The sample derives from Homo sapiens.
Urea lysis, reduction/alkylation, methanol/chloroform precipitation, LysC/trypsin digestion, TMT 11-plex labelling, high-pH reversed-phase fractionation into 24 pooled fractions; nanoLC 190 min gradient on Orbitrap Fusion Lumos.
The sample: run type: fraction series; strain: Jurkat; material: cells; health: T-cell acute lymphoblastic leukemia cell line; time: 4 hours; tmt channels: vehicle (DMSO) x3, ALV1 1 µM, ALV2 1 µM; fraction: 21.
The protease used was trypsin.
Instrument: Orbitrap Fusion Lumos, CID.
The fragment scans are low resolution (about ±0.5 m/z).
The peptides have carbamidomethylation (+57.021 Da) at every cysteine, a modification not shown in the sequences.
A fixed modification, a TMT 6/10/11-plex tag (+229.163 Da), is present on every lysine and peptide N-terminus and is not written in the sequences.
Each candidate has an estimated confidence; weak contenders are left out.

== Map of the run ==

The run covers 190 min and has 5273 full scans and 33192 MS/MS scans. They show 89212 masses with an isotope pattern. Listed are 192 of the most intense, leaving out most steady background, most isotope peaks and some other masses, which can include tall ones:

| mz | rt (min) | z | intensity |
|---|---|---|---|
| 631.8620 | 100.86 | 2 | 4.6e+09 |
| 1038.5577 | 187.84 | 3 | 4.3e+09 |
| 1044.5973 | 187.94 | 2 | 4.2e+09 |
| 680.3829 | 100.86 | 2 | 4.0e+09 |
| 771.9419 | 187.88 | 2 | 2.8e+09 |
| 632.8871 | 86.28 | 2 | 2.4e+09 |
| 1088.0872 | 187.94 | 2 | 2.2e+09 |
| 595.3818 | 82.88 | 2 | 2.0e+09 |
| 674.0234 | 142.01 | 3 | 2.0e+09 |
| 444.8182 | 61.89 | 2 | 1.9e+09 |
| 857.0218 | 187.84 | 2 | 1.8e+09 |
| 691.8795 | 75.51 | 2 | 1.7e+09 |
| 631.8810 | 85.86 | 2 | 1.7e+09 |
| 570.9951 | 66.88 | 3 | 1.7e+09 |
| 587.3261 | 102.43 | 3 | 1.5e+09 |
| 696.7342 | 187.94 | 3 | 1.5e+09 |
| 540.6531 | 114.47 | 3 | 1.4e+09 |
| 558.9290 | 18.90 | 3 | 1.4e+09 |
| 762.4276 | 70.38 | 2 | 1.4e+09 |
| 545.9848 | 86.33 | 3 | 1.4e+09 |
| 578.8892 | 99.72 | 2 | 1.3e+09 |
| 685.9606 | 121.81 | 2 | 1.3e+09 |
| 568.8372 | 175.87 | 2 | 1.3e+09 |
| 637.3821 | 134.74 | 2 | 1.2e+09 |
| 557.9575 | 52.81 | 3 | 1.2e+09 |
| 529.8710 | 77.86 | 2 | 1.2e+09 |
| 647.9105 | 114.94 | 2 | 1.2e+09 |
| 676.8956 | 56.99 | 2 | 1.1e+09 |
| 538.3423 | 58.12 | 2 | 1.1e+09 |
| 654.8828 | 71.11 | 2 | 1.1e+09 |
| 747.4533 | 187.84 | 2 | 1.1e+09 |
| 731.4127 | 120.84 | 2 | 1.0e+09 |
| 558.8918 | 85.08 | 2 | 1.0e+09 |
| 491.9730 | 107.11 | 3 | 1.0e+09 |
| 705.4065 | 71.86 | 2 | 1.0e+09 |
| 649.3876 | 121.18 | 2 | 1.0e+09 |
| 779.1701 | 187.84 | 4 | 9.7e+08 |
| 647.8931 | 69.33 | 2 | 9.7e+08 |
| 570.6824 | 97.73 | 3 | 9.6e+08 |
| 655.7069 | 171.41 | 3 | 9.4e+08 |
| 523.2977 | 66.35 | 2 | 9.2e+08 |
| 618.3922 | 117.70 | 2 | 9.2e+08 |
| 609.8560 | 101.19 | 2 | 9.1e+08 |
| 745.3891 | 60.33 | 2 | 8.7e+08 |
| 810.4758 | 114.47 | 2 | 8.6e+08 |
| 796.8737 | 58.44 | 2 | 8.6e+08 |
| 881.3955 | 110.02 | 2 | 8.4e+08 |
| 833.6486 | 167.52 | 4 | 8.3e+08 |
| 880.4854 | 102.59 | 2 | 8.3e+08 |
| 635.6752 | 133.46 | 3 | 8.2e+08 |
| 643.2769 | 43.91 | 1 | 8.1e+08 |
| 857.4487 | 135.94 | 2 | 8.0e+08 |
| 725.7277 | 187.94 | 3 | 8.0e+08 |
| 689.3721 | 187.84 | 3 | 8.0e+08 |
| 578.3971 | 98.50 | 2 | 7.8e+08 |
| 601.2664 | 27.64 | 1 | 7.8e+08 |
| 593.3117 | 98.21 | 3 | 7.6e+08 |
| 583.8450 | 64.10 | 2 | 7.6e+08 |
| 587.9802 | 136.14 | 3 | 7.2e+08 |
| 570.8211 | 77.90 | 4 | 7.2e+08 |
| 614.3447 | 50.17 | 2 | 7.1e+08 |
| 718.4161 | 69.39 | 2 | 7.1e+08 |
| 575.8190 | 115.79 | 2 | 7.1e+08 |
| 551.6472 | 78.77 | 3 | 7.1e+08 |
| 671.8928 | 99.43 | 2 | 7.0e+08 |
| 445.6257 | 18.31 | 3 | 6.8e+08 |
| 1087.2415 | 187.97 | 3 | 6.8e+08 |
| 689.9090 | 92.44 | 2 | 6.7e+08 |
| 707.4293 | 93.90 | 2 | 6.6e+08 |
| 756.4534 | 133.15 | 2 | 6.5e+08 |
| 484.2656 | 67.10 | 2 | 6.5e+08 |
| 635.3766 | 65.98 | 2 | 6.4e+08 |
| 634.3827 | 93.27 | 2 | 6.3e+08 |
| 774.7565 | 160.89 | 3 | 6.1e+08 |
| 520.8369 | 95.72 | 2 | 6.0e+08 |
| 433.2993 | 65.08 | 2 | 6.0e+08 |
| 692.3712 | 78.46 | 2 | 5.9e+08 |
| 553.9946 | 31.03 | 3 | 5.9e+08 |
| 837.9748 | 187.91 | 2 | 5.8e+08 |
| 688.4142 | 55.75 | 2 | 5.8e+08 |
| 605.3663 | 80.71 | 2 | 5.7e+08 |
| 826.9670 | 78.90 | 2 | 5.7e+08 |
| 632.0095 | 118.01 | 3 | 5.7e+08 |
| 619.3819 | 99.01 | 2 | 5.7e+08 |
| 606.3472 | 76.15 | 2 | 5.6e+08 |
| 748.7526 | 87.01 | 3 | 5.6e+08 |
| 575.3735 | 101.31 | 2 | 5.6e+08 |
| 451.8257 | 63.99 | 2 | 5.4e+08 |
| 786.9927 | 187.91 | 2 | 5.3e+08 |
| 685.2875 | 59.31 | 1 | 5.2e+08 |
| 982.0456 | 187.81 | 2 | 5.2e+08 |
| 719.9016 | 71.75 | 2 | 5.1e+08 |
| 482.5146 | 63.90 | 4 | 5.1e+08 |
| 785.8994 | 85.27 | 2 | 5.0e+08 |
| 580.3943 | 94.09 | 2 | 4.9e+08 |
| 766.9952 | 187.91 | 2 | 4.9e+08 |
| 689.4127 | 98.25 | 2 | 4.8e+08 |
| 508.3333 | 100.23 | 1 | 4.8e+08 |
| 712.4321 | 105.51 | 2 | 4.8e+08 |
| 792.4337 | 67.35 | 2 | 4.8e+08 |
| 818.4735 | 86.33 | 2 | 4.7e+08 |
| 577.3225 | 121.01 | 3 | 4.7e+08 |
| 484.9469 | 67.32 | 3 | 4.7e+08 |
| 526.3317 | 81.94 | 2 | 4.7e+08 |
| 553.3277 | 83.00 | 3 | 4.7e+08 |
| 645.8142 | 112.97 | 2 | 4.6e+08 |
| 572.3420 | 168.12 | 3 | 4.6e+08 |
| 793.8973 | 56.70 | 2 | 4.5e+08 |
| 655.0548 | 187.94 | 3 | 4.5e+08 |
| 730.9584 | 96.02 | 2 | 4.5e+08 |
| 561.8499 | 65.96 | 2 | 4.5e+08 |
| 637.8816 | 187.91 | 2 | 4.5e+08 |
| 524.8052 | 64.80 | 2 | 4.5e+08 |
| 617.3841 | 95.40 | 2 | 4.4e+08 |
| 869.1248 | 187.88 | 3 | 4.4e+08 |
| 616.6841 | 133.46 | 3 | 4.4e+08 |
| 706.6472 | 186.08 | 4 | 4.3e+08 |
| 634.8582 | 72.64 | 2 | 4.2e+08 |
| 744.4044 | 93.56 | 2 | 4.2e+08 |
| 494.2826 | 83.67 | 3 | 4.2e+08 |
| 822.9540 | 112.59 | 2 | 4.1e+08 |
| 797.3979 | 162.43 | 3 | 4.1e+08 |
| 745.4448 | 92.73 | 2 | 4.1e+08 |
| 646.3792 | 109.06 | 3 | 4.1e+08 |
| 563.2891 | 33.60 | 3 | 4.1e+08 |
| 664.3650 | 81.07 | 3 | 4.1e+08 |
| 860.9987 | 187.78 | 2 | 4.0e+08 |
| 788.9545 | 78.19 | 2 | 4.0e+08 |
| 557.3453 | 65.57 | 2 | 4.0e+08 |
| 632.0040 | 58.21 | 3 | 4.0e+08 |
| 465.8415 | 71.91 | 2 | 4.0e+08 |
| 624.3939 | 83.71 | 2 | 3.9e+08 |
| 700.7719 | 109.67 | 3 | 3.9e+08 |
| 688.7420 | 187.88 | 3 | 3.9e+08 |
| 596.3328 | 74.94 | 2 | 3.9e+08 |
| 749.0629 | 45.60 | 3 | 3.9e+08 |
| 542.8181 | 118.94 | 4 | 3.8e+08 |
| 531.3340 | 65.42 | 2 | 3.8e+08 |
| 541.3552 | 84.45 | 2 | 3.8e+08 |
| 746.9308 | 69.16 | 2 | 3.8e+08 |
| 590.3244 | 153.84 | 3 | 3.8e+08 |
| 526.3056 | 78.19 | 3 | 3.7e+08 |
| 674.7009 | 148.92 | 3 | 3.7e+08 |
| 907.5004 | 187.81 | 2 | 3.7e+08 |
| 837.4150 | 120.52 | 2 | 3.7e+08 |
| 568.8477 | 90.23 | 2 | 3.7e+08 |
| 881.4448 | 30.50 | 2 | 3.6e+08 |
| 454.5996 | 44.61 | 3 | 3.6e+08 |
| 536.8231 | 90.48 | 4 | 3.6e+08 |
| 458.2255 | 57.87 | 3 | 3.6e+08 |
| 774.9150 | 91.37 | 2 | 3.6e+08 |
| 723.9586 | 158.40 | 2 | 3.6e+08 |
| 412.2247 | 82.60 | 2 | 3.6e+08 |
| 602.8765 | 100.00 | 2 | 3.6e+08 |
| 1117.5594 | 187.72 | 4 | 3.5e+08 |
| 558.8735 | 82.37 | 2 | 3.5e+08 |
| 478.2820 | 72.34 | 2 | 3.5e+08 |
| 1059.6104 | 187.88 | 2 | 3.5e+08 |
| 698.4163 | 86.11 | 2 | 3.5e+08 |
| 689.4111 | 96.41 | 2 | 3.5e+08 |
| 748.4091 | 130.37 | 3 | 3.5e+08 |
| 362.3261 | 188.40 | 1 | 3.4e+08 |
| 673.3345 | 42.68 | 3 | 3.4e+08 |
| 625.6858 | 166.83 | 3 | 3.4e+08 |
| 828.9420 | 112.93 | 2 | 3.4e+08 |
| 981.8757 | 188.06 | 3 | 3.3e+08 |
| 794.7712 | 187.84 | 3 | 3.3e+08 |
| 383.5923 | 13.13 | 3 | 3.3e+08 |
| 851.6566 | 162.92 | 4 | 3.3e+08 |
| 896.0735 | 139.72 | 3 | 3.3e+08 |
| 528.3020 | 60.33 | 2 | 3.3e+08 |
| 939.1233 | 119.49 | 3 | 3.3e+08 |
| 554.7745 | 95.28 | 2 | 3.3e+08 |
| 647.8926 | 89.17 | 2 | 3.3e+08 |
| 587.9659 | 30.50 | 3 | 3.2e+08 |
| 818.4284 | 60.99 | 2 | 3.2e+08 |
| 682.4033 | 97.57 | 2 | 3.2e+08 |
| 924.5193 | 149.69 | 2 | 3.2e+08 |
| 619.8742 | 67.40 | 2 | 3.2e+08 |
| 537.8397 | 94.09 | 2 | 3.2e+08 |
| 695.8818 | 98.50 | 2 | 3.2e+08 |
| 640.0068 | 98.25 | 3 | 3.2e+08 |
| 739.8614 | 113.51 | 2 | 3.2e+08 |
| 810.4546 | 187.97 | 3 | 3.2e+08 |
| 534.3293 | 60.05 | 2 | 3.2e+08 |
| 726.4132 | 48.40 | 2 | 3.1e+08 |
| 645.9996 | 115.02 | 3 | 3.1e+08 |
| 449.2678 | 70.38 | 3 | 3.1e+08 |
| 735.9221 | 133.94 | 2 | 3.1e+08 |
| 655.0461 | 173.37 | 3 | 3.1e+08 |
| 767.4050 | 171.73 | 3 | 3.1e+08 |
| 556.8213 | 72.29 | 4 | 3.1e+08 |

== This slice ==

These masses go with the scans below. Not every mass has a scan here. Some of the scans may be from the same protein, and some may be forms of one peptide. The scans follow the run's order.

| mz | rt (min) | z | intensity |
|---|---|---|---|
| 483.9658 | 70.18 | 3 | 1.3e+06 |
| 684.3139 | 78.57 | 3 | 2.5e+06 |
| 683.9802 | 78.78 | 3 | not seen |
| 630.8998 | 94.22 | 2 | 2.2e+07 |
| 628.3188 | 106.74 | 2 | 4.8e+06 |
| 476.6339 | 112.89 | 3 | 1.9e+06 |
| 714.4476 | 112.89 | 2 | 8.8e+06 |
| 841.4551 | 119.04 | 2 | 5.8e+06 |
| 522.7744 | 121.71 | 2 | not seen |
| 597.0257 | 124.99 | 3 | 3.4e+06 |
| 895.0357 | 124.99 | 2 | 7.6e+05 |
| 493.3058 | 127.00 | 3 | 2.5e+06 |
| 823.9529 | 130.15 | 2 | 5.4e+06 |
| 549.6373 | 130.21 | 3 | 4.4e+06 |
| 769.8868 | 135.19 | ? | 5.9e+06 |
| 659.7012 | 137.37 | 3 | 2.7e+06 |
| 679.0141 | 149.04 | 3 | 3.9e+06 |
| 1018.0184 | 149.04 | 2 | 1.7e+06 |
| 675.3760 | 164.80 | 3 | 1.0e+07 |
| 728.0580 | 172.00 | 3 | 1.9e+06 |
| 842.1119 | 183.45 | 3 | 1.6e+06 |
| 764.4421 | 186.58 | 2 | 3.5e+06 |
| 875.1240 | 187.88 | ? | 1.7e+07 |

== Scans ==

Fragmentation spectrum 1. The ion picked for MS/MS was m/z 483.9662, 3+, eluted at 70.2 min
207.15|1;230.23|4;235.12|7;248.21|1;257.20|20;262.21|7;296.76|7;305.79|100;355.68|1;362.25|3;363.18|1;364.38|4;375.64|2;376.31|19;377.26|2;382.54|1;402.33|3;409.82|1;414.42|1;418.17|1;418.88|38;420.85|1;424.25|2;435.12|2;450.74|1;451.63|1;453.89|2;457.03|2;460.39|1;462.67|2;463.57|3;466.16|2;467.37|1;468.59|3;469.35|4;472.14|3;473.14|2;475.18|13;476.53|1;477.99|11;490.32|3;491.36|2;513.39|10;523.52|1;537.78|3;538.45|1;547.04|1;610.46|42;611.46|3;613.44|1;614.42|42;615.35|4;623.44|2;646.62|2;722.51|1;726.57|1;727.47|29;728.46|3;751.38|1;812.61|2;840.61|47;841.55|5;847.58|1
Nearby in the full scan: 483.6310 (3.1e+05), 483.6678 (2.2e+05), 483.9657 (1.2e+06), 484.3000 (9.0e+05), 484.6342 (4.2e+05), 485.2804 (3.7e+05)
Leading candidate: TAPDLLPHK
Confidence in the match: 99%
From: Receptor-type tyrosine-protein phosphatase F (PTPRF, P10586)
Fragment assignments: y_2++ at 257.20, y_3++ at 305.79, y_4++ at 362.25, b_5++ at 364.38, y_1+ at 376.31, y_1+ isotope at 377.26, b_2+ at 402.33, y_5++ at 418.88, b_7++ at 469.35, prec-H2O+++ at 477.99, y_2+ at 513.39, b_8++ at 537.78, y_3+ at 610.46, y_3+ isotope at 611.46, b_4+ at 614.42, b_4+ isotope at 615.35, b_5+ at 727.47, b_5+ isotope at 728.46, b_6+ at 840.61, b_6+ isotope at 841.55

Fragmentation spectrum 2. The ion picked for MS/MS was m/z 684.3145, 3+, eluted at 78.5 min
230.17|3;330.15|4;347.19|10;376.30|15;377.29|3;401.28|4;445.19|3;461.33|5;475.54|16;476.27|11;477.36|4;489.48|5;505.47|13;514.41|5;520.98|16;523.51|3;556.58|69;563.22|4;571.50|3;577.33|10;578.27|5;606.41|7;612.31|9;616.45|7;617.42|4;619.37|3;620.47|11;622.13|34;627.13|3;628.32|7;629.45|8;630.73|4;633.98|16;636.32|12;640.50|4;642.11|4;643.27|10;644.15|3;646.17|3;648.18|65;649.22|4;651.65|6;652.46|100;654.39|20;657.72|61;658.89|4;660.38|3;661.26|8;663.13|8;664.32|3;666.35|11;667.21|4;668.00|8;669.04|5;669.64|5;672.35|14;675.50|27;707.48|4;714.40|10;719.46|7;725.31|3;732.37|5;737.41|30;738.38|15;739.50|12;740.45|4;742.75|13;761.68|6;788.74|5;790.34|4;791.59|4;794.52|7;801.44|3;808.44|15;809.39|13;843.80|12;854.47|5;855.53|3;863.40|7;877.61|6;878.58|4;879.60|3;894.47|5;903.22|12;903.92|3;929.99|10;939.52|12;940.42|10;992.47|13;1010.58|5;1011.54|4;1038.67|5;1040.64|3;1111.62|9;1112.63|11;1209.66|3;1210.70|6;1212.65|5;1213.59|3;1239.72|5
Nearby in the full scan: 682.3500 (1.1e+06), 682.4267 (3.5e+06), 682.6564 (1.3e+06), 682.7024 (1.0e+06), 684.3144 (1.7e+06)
Leading candidate: SGEITCYAMACTETAR with an M+1 precursor
Confidence in the match: 90%
From: Tudor domain-containing protein 7 (TDRD7, Q8NHU6)
Fragment assignments: y_3+ at 347.19, y_4+ at 476.27, y_4+ isotope at 477.36, b_7++ at 520.98, b_8++ at 556.58, y_5+ at 577.33, y_5+ isotope at 578.27, b_4+ at 616.45, b_9++ at 622.13, b_10-H2O++ at 648.18, b_10++ at 657.72, y_6+ at 737.41, y_6+ isotope at 738.38, y_7+ at 808.44, b_6+ at 877.61, b_14++ at 903.22, y_8+ at 939.52, y_9-H2O+ at 992.47, y_9+ at 1010.58, y_9+ isotope at 1011.54, b_7+ at 1040.64, b_8+ at 1111.62

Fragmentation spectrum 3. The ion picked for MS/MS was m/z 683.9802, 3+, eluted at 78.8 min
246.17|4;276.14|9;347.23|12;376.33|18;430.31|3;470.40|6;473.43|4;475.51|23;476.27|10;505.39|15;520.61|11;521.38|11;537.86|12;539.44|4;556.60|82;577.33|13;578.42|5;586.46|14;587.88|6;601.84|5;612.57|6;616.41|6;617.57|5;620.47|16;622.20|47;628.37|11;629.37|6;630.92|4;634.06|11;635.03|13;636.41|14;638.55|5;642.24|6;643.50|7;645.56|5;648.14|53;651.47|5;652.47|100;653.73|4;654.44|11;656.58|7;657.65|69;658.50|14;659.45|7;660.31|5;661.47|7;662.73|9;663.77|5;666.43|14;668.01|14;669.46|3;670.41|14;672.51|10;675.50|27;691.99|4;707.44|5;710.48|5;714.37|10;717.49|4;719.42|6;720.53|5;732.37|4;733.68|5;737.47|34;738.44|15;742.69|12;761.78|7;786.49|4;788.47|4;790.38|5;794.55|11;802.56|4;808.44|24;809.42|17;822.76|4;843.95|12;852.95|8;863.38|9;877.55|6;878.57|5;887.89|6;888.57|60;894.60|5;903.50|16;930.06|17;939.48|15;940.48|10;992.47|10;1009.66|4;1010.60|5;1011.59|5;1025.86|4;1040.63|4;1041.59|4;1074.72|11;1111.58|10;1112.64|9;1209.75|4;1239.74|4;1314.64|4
Leading candidate: SGEITCYAMACTETAR
Confidence in the match: 90%
From: Tudor domain-containing protein 7 (TDRD7, Q8NHU6)
Fragment assignments: y_2+ at 246.17, y_3+ at 347.23, y_8++ at 470.40, b_8++ at 556.60, y_5+ at 577.33, y_5+ isotope at 578.42, b_4+ at 616.41, b_9++ at 622.20, b_10++ at 657.65, b_5+ at 717.49, y_6-H2O+ at 719.42, y_6+ or b_11++ at 737.47, y_7-H2O+ at 790.38, y_7+ at 808.44, b_6+ at 877.55, y_8+ at 939.48, y_8+ isotope at 940.48, y_9+ at 1010.60, b_7+ at 1040.63, b_8+ at 1111.58

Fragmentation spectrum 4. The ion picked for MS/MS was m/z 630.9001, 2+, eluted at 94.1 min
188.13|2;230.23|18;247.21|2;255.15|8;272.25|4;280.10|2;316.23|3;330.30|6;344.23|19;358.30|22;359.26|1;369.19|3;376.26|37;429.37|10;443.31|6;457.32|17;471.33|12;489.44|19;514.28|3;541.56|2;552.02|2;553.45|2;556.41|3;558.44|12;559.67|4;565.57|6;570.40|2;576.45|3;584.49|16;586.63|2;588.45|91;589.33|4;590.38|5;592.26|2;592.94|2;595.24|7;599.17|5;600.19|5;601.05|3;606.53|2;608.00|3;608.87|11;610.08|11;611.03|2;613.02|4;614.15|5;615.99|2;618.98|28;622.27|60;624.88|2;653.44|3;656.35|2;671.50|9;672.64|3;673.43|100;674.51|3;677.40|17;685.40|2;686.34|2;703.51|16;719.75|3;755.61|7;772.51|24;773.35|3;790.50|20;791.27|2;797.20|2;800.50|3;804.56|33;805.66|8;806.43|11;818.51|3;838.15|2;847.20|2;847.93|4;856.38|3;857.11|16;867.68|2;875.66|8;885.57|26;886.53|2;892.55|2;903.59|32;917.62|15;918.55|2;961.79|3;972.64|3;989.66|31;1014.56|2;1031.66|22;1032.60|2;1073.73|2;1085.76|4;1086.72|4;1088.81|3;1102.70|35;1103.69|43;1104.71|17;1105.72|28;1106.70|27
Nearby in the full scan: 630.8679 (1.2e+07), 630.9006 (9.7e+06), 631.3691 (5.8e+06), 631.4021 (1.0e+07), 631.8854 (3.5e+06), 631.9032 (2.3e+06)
Leading candidate: NLTDVIK
Confidence in the match: 99%
From: Tudor domain-containing protein 7 (TDRD7, Q8NHU6)
Fragment assignments: a_1+ at 316.23, b_1+ at 344.23, y_1-H2O+ at 358.30, y_1+ at 376.26, a_2+ at 429.37, b_2+ at 457.32, y_2-H2O+ at 471.33, y_2+ at 489.44, b_3+ at 558.44, y_3+ at 588.45, y_3+ isotope at 589.33, prec-H2O++ at 622.27, b_4-NH3+ at 656.35, b_4+ at 673.43, b_4+ isotope at 674.51, y_4-H2O+ at 685.40, y_4+ at 703.51, b_5+ at 772.51, b_5+ isotope at 773.35, y_5+ at 804.56, y_5+ isotope at 805.66, b_6+ at 885.57, b_6+ isotope at 886.53, y_6+ at 917.62, y_6+ isotope at 918.55

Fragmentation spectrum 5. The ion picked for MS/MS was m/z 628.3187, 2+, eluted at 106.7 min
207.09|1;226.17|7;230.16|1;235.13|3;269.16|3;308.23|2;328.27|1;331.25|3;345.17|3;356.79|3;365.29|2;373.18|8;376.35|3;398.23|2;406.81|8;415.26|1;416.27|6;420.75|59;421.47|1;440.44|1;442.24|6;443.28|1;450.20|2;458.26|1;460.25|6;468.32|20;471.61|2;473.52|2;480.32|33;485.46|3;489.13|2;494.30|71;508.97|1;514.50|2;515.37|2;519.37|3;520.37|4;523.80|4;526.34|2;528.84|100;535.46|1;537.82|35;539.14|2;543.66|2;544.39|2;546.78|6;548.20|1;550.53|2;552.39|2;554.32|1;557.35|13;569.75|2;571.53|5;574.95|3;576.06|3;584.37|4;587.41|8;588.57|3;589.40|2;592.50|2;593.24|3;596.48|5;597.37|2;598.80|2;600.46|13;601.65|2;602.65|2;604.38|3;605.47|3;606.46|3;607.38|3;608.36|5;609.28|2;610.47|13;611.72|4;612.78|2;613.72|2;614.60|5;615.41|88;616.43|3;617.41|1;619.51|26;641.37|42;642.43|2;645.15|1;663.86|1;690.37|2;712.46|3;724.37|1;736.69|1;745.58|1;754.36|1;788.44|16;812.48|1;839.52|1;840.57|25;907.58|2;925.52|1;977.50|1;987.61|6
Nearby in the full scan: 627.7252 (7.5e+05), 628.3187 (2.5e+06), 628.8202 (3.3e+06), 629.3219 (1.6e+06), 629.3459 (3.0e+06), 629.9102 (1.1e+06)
Leading candidate: THFPQFSY
Confidence in the match: 99%
From: RAC-beta serine/threonine-protein kinase (AKT2, P31751)
Fragment assignments: y_2+ at 269.16, b_1+ at 331.25, y_3-H2O+ at 398.23, y_3+ at 416.27, b_5++ at 420.75, b_2+ at 468.32, b_6++ at 494.30, b_7++ at 537.82, a_3+ at 587.41, b_3+ at 615.41, b_3+ isotope at 616.43, prec-H2O++ at 619.51, y_5+ at 641.37, y_5+ isotope at 642.43, b_4+ at 712.46, y_6+ at 788.44, b_5+ at 840.57, b_6+ at 987.61

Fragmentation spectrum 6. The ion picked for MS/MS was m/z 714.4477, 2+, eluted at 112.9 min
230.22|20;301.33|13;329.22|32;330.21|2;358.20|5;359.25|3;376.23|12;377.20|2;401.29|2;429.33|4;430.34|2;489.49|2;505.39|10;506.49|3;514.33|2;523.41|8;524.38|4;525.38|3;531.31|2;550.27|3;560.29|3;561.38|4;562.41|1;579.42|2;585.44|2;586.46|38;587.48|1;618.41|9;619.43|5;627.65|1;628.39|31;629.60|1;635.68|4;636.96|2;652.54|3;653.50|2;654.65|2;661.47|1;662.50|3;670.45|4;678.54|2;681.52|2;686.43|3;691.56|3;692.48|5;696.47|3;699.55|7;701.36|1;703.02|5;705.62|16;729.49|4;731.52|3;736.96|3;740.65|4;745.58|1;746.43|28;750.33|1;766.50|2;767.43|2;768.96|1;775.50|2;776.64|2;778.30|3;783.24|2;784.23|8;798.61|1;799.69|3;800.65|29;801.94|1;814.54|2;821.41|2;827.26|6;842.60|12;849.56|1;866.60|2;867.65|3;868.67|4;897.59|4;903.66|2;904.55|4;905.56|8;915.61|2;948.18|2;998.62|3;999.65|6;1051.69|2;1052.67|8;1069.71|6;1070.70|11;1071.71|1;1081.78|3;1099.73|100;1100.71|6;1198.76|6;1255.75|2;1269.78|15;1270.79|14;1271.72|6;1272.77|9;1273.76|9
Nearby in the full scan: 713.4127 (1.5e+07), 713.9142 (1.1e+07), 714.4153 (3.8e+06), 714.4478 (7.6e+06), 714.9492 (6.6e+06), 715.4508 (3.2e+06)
Leading candidate: VPSDTLPLK
Confidence in the match: 99%
From: Forkhead box protein N3 (FOXN3, O00409)
Fragment assignments: a_1+ at 301.33, b_1+ at 329.22, y_1+ at 376.23, y_1+ isotope at 377.20, y_3+ at 586.46, y_3+ isotope at 587.48, b_4+ at 628.39, y_4+ at 699.55, prec-H2O++ at 705.62, b_5+ at 729.49, y_5+ at 800.65, b_6+ at 842.60, y_6-H2O+ at 897.59, b_8+ at 1052.67, y_8-H2O+ at 1081.78, y_8+ at 1099.73, y_8+ isotope at 1100.71

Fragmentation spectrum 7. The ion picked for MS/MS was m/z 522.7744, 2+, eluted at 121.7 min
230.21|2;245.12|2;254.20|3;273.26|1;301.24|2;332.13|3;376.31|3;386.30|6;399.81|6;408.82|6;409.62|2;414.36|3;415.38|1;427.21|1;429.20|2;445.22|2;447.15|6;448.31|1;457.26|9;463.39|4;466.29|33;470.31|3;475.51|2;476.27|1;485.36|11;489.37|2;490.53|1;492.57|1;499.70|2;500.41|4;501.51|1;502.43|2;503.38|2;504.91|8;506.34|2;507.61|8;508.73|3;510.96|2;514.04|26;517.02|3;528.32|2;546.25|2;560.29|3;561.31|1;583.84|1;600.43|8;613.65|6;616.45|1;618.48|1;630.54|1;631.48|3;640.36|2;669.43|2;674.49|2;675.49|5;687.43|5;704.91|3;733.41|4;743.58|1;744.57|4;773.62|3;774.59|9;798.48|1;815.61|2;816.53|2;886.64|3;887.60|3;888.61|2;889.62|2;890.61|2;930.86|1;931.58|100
Leading candidate: unknown

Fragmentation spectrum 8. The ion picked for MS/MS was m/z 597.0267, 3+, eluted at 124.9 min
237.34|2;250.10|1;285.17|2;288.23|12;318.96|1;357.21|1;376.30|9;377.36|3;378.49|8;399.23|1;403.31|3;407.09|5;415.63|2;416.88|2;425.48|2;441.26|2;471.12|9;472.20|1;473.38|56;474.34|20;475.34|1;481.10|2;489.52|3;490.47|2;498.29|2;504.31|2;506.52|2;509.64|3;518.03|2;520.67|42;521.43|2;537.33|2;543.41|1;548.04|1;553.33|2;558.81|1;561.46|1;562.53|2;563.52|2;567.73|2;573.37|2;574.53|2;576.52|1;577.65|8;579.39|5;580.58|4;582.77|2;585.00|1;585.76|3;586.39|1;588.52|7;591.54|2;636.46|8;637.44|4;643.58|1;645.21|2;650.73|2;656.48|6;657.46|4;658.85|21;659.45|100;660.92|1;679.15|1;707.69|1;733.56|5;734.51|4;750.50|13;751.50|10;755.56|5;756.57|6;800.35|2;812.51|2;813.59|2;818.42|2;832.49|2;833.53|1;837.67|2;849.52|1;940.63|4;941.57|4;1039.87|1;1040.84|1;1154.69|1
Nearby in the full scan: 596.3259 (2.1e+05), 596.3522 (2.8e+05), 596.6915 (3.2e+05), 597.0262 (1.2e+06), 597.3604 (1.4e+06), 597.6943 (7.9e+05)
Leading candidate: EAIIVGQVNYPK
Confidence in the match: 99%
From: Myocardin-related transcription factor A (MRTFA, Q969V6)
Fragment assignments: y_1+ at 376.30, y_1+ isotope at 377.36, b_7++ at 471.12, y_2+ at 473.38, y_2+ isotope at 474.34, y_6++ at 489.52, y_7++ at 518.03, b_8++ at 520.67, b_9++ at 577.65, y_3+ at 636.46, b_4+ at 656.48, b_10++ at 658.85, y_4-NH3+ at 733.56, y_4+ at 750.50, b_5+ at 755.56, b_7+ at 940.63

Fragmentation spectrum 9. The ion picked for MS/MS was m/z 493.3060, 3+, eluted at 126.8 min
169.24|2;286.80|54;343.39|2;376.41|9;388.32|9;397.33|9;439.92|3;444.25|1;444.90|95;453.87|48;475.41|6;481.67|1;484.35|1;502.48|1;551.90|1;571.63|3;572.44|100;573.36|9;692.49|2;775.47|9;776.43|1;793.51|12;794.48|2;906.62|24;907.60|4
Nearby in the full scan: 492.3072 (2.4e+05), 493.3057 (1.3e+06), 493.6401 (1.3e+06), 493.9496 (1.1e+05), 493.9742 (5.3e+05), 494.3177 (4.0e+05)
Leading candidate: DAIYTIPVK
Confidence in the match: 99%
From: Ras GTPase-activating protein 2 (RASA2, Q15283)
Fragment assignments: y_3++ at 286.80, y_4++ at 343.39, y_1+ at 376.41, a_2+ or b_5-H2O++ at 388.32, b_5++ at 397.33, b_6-H2O++ at 444.90, b_6++ at 453.87, y_3+ at 572.44, y_3+ isotope at 573.36, b_4+ at 692.49, b_5-H2O+ at 775.47, b_5-H2O+ isotope at 776.43, b_5+ at 793.51, b_5+ isotope at 794.48, b_6+ at 906.62, b_6+ isotope at 907.60

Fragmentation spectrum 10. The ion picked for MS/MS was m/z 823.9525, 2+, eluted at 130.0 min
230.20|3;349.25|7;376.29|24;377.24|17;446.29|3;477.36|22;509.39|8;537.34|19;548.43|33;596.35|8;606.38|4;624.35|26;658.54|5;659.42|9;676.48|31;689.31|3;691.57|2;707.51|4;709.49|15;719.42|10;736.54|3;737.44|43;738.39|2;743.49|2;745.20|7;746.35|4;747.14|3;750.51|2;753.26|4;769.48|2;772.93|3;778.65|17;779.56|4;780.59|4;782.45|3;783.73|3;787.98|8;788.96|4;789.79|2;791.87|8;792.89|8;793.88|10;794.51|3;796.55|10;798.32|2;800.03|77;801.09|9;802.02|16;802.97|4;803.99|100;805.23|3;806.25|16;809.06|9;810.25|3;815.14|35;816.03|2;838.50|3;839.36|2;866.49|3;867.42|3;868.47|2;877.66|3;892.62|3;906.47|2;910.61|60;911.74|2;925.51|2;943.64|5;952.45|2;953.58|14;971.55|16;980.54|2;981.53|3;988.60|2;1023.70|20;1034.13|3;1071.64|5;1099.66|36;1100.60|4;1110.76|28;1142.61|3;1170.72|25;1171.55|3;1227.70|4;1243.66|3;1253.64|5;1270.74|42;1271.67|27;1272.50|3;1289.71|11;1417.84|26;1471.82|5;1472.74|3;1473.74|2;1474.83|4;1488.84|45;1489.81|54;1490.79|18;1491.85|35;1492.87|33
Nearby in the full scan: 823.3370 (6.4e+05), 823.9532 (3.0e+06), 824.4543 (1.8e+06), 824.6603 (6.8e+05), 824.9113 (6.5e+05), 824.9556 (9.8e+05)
Leading candidate: FCSLSFQATK
Confidence in the match: 99%
From: Tudor domain-containing protein 7 (TDRD7, Q8NHU6)
Fragment assignments: a_1+ at 349.25, y_1+ at 376.29, y_2+ at 477.36, a_2+ at 509.39, b_2+ at 537.34, y_3+ at 548.43, a_3+ at 596.35, b_3-H2O+ at 606.38, b_3+ at 624.35, y_4-H2O+ at 658.54, y_4-NH3+ at 659.42, y_4+ at 676.48, a_4+ at 709.49, b_4-H2O+ at 719.42, b_4+ at 737.44, b_4+ isotope at 738.39, prec-H2O++ at 815.14, y_6-H2O+ at 892.62, y_6+ at 910.61, y_6+ isotope at 911.74, b_6-H2O+ at 953.58, b_6+ at 971.55, y_7+ at 1023.70, a_7+ at 1071.64, b_7+ at 1099.66, b_7+ isotope at 1100.60, y_8+ at 1110.76, a_8+ at 1142.61, b_8+ at 1170.72, b_8+ isotope at 1171.55, a_9+ at 1243.66, y_9+ at 1270.74

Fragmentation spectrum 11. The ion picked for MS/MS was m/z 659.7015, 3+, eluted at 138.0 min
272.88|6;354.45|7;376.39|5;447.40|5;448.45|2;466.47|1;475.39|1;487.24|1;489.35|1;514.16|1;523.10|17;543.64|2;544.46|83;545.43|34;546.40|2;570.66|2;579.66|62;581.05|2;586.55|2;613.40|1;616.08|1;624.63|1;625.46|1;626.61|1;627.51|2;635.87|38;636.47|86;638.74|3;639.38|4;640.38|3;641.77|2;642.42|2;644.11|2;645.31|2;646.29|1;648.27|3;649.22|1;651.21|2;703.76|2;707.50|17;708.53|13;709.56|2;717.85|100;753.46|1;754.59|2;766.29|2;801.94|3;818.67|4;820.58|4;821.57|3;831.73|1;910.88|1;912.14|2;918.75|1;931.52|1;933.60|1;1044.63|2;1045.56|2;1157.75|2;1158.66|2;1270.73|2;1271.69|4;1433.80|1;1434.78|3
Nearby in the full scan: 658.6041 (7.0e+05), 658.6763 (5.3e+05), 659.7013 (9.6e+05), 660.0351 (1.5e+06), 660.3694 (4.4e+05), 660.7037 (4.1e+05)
Leading candidate: PCSGGQDLLLYPAK
Confidence in the match: 99%
From: Tudor domain-containing protein 7 (TDRD7, Q8NHU6)
Fragment assignments: y_3++ at 272.88, y_4++ at 354.45, y_1+ at 376.39, y_2+ at 447.40, y_2+ isotope at 448.45, b_8++ at 523.10, y_3+ at 544.46, y_3+ isotope at 545.43, b_9++ at 579.66, b_10++ at 635.87, y_4+ at 707.50, b_11++ at 717.85, y_5+ at 820.58, b_7+ at 931.52, b_8+ at 1044.63, b_10+ at 1270.73, b_11+ at 1433.80

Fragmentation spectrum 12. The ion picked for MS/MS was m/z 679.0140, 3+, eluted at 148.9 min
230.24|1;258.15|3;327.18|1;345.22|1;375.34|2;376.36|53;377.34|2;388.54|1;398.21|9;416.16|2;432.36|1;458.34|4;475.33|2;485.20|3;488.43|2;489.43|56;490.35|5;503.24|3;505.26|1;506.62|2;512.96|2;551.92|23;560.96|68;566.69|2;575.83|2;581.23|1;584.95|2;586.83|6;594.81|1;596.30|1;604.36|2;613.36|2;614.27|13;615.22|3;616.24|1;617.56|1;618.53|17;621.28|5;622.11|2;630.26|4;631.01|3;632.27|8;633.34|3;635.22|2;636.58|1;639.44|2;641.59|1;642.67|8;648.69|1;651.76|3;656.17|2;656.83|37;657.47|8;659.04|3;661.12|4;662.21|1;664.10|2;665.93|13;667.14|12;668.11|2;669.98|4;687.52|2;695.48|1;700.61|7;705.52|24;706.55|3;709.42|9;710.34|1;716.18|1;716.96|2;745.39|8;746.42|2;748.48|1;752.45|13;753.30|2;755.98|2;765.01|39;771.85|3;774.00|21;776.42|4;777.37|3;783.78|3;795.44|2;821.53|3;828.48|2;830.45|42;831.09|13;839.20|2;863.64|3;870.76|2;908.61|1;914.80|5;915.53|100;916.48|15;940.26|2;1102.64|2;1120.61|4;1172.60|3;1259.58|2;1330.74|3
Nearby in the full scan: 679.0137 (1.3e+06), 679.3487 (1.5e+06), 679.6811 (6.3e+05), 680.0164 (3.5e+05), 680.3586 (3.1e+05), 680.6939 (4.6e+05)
Leading candidate: FM(ox)DLYPCSASELK
Confidence in the match: 99%
From: Cleavage stimulation factor subunit 3 (CSTF3, Q12996)
Fragment assignments: y_1+ at 376.36, y_2+ at 489.43, y_2+ isotope at 490.35, y_8-H2O++ at 551.92, y_8++ at 560.96, b_7++ at 586.83, y_3+ at 618.53, b_8++ at 630.26, b_3+ at 639.44, y_9++ at 642.67, b_9-H2O++ at 656.83, b_9++ at 665.93, y_4-H2O+ at 687.52, y_4+ at 705.52, y_4+ isotope at 706.55, b_10++ at 709.42, b_4+ at 752.45, b_4+ isotope at 753.30, b_11-H2O++ at 765.01, b_11++ at 774.00, y_5+ at 776.42, y_6+ at 863.64, b_5+ at 915.53, b_5+ isotope at 916.48, y_8+ at 1120.61, b_7+ at 1172.60, b_9+ at 1330.74

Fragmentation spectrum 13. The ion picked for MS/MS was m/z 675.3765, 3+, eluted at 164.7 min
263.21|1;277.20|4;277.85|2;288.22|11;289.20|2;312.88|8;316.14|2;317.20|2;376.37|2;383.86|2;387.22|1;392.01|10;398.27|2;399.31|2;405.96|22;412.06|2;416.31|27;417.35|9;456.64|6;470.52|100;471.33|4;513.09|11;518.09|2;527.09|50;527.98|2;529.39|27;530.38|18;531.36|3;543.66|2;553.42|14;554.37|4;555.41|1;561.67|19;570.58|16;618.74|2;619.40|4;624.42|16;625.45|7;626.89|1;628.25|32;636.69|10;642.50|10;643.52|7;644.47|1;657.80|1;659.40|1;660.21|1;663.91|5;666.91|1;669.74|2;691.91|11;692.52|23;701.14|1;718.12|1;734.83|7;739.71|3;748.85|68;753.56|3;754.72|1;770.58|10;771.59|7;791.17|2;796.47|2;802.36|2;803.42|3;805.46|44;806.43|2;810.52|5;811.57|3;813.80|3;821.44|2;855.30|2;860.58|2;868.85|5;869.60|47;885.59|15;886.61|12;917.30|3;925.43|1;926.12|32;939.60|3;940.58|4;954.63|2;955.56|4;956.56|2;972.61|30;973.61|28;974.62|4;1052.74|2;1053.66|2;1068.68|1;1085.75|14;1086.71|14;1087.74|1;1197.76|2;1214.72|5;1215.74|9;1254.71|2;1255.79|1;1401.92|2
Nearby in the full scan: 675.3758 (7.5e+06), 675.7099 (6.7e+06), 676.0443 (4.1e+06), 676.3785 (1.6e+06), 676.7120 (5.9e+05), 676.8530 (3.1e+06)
Leading candidate: SVHAWEISDQLLQIR
Confidence in the match: 99%
From: Transportin-3 (TNPO3, Q9Y5L0)
Fragment assignments: b_3++ at 277.20, y_2+ at 288.22, b_5++ at 405.96, y_3+ or b_2+ at 416.31, b_6++ at 470.52, b_7++ at 527.09, y_4+ at 529.39, y_9++ at 543.66, b_3+ at 553.42, b_3+ isotope at 554.37, b_8++ at 570.58, b_4+ at 624.42, b_9++ at 628.25, y_5+ at 642.50, b_10++ or y_11-H2O++ at 691.91, b_11++ at 748.85, y_6-NH3+ at 753.56, y_6-NH3+ isotope at 754.72, y_6+ at 770.58, b_5+ at 810.52, b_5+ isotope at 811.57, y_7+ at 885.59, b_6+ at 939.60, y_8-NH3+ at 955.56, y_8-NH3+ isotope at 956.56, y_8+ at 972.61, y_9+ at 1085.75, y_10+ at 1214.72, b_9+ at 1254.71, b_9+ isotope at 1255.79

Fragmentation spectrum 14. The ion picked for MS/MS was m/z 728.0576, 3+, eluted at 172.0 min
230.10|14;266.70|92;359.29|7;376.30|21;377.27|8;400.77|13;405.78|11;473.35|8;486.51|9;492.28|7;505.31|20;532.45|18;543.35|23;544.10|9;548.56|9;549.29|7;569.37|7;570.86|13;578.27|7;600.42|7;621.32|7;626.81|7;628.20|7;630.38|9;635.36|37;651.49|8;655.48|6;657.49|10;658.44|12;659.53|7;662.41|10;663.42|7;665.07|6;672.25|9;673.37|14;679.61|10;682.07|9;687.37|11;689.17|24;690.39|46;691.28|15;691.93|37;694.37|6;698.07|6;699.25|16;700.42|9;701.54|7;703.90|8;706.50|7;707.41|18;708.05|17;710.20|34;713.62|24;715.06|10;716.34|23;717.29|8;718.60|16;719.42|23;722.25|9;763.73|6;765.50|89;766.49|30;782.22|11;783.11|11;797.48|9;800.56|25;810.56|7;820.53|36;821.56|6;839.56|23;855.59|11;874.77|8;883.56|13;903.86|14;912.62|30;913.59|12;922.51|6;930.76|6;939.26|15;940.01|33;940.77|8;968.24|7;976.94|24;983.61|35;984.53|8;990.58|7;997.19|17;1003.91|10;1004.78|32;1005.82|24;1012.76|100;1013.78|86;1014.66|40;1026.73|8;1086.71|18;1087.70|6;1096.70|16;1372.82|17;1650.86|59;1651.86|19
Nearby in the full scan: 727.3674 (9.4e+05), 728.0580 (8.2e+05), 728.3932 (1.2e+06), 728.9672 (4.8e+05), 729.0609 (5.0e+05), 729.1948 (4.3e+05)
Leading candidate: ENFSIYIFEYDKR
Confidence in the match: 99%
From: EEF1A lysine methyltransferase 1 (EEF1AKMT1, Q8WVE0)
Fragment assignments: y_2++ at 266.70, b_1+ at 359.29, y_7+++ at 400.77, y_4++ at 405.78, b_2+ at 473.35, b_6++ at 492.28, y_2+ at 532.45, y_11+++ at 570.86, y_7++ at 600.42, y_3-NH3+ at 630.38, y_8++ at 682.07, b_4-NH3+ at 690.39, b_4-NH3+ isotope at 691.28, b_4+ at 707.41, prec-H2O+++ at 722.25, y_10++ at 782.22, y_4+ at 810.56, b_5+ at 820.53, b_5+ isotope at 821.56, y_11++ at 855.59, y_12++ at 912.62, y_5-NH3+ at 922.51, b_6+ at 983.61, b_6+ isotope at 984.53, b_12++ at 1004.78, y_6+ at 1086.71, y_6+ isotope at 1087.70, b_7+ at 1096.70, b_9+ at 1372.82, b_11+ at 1650.86, b_11+ isotope at 1651.86

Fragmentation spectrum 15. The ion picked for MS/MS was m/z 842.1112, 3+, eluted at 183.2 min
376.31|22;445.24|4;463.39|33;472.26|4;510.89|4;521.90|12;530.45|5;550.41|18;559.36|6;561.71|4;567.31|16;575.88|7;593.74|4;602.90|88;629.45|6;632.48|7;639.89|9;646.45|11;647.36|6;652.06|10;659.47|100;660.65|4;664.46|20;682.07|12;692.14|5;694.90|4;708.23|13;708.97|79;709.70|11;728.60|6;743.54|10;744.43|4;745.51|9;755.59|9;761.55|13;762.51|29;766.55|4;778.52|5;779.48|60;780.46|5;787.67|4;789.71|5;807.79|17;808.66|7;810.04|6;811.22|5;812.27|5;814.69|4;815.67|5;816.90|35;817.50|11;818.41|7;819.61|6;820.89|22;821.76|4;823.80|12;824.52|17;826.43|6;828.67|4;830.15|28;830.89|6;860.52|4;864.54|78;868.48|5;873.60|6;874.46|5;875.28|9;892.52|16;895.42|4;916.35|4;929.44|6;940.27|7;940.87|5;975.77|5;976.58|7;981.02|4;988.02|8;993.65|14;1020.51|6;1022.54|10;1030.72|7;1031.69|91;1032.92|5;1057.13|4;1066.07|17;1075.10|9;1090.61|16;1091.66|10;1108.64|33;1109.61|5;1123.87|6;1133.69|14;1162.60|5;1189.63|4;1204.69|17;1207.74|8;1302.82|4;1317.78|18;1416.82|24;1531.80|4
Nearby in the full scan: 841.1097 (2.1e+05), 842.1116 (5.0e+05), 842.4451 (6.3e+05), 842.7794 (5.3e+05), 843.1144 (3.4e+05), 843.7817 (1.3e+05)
Leading candidate: EISSVDCIALVDTIDNSSK
Confidence in the match: 99%
From: DNA polymerase kappa (POLK, Q9UBT6)
Fragment assignments: y_1+ at 376.31, y_2+ at 463.39, y_3+ at 550.41, b_3+ at 559.36, b_8++ at 567.31, b_9++ at 602.90, b_4+ at 646.45, b_4+ isotope at 647.36, y_10-H2O++ at 652.06, b_10++ at 659.47, y_4+ at 664.46, b_11++ at 708.97, b_5+ at 745.51, y_5-H2O+ at 761.55, y_5-NH3+ at 762.51, b_12++ at 766.55, y_5+ at 779.48, y_5+ isotope at 780.46, b_13++ at 816.90, b_6+ at 860.52, b_14-H2O++ at 864.54, b_14++ at 873.60, y_6+ at 892.52, y_15++ at 940.27, y_7-NH3+ at 976.58, b_16++ at 988.02, y_7+ at 993.65, b_7+ at 1020.51, b_17-H2O++ at 1022.54, b_17++ at 1031.69, b_18-H2O++ at 1066.07, y_8-H2O+ at 1090.61, y_8-H2O+ isotope at 1091.66, y_8+ at 1108.64, y_8+ isotope at 1109.61, b_8+ at 1133.69, b_9+ at 1204.69, y_9+ at 1207.74, y_10-H2O+ at 1302.82, b_10+ at 1317.78, b_11+ at 1416.82, b_12+ at 1531.80

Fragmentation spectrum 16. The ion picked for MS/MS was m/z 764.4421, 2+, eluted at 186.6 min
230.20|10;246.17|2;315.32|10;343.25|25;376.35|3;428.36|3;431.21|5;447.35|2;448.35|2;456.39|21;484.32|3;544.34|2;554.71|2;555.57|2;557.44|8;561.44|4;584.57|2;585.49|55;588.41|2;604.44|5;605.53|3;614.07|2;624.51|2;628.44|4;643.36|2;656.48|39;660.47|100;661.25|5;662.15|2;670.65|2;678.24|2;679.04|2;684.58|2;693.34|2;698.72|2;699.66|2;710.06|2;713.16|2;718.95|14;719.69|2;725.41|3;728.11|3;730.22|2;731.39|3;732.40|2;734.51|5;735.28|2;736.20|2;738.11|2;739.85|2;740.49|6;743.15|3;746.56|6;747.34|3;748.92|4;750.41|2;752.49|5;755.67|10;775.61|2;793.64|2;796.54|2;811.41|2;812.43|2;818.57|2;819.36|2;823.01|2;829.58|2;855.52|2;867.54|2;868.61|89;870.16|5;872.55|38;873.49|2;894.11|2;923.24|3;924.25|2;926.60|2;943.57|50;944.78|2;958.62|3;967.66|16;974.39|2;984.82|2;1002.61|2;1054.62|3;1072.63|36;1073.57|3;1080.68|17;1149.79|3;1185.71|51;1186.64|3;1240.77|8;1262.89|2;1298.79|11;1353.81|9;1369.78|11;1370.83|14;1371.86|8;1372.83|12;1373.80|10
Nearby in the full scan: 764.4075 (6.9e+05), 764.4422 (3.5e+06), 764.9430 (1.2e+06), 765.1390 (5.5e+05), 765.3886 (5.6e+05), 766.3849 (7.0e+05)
Leading candidate: LLEAPDVLCLR
Confidence in the match: 99%
From: Ribosomal protein S6 kinase delta-1 (RPS6KC1, Q96S38)
Fragment assignments: a_1+ at 315.32, b_1+ at 343.25, y_3-NH3+ at 431.21, y_3+ at 448.35, b_2+ at 456.39, y_4-NH3+ at 544.34, a_3+ at 557.44, y_4+ at 561.44, b_3+ at 585.49, a_4+ at 628.44, y_5-NH3+ at 643.36, b_4+ at 656.48, y_5+ at 660.47, prec-H2O++ at 755.67, y_6+ at 775.61, y_7-NH3+ at 855.52, b_6+ at 868.61, y_7+ at 872.55, y_7+ isotope at 873.49, y_8+ at 943.57, b_7+ at 967.66, y_9-H2O+ at 1054.62, y_9+ at 1072.63, y_9+ isotope at 1073.57, b_8+ at 1080.68, y_10+ at 1185.71, y_10+ isotope at 1186.64, b_9+ at 1240.77, b_10+ at 1353.81

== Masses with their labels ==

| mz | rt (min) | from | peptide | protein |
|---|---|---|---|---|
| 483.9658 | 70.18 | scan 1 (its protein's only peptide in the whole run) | TAPDLLPHK | PTPRF (rests on one peptide) |
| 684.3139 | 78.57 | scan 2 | SGEITCYAMACTETAR with an M+1 precursor | TDRD7 |
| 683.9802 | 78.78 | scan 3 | SGEITCYAMACTETAR | TDRD7 |
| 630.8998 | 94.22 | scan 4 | NLTDVIK | TDRD7 |
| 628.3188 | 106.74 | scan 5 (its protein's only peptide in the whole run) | THFPQFSY | AKT2 (rests on one peptide) |
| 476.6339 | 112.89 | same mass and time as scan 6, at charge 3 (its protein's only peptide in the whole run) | VPSDTLPLK | FOXN3 (rests on one peptide) |
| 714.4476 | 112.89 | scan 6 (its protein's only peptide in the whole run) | VPSDTLPLK | FOXN3 (rests on one peptide) |
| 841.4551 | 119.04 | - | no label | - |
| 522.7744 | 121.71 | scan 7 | no label | - |
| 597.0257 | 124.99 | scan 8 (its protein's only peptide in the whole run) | EAIIVGQVNYPK | MRTFA (rests on one peptide) |
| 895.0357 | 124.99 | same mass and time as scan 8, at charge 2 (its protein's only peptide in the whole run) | EAIIVGQVNYPK | MRTFA (rests on one peptide) |
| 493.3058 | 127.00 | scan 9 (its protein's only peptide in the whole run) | DAIYTIPVK | RASA2 (rests on one peptide) |
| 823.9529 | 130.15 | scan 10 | FCSLSFQATK | TDRD7 |
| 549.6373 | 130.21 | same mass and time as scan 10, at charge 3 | FCSLSFQATK | TDRD7 |
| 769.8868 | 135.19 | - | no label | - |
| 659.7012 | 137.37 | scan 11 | PCSGGQDLLLYPAK | TDRD7 |
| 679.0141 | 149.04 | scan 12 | FM(ox)DLYPCSASELK | CSTF3 |
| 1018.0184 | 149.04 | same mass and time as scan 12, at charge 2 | FM(ox)DLYPCSASELK | CSTF3 |
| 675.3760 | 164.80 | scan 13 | SVHAWEISDQLLQIR | TNPO3 |
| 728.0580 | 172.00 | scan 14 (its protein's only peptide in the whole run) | ENFSIYIFEYDKR | EEF1AKMT1 (rests on one peptide) |
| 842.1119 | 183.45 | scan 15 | EISSVDCIALVDTIDNSSK | POLK |
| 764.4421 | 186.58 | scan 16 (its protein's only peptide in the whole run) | LLEAPDVLCLR | RPS6KC1 (rests on one peptide) |
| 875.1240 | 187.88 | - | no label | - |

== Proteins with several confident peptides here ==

- Scans 2, 3, 4, 10 and 11: 4 peptides of Tudor domain-containing protein 7 (TDRD7, Q8NHU6). These scans cover residues 67-82, 289-302, 567-576 and 880-886 of its 1098 residues.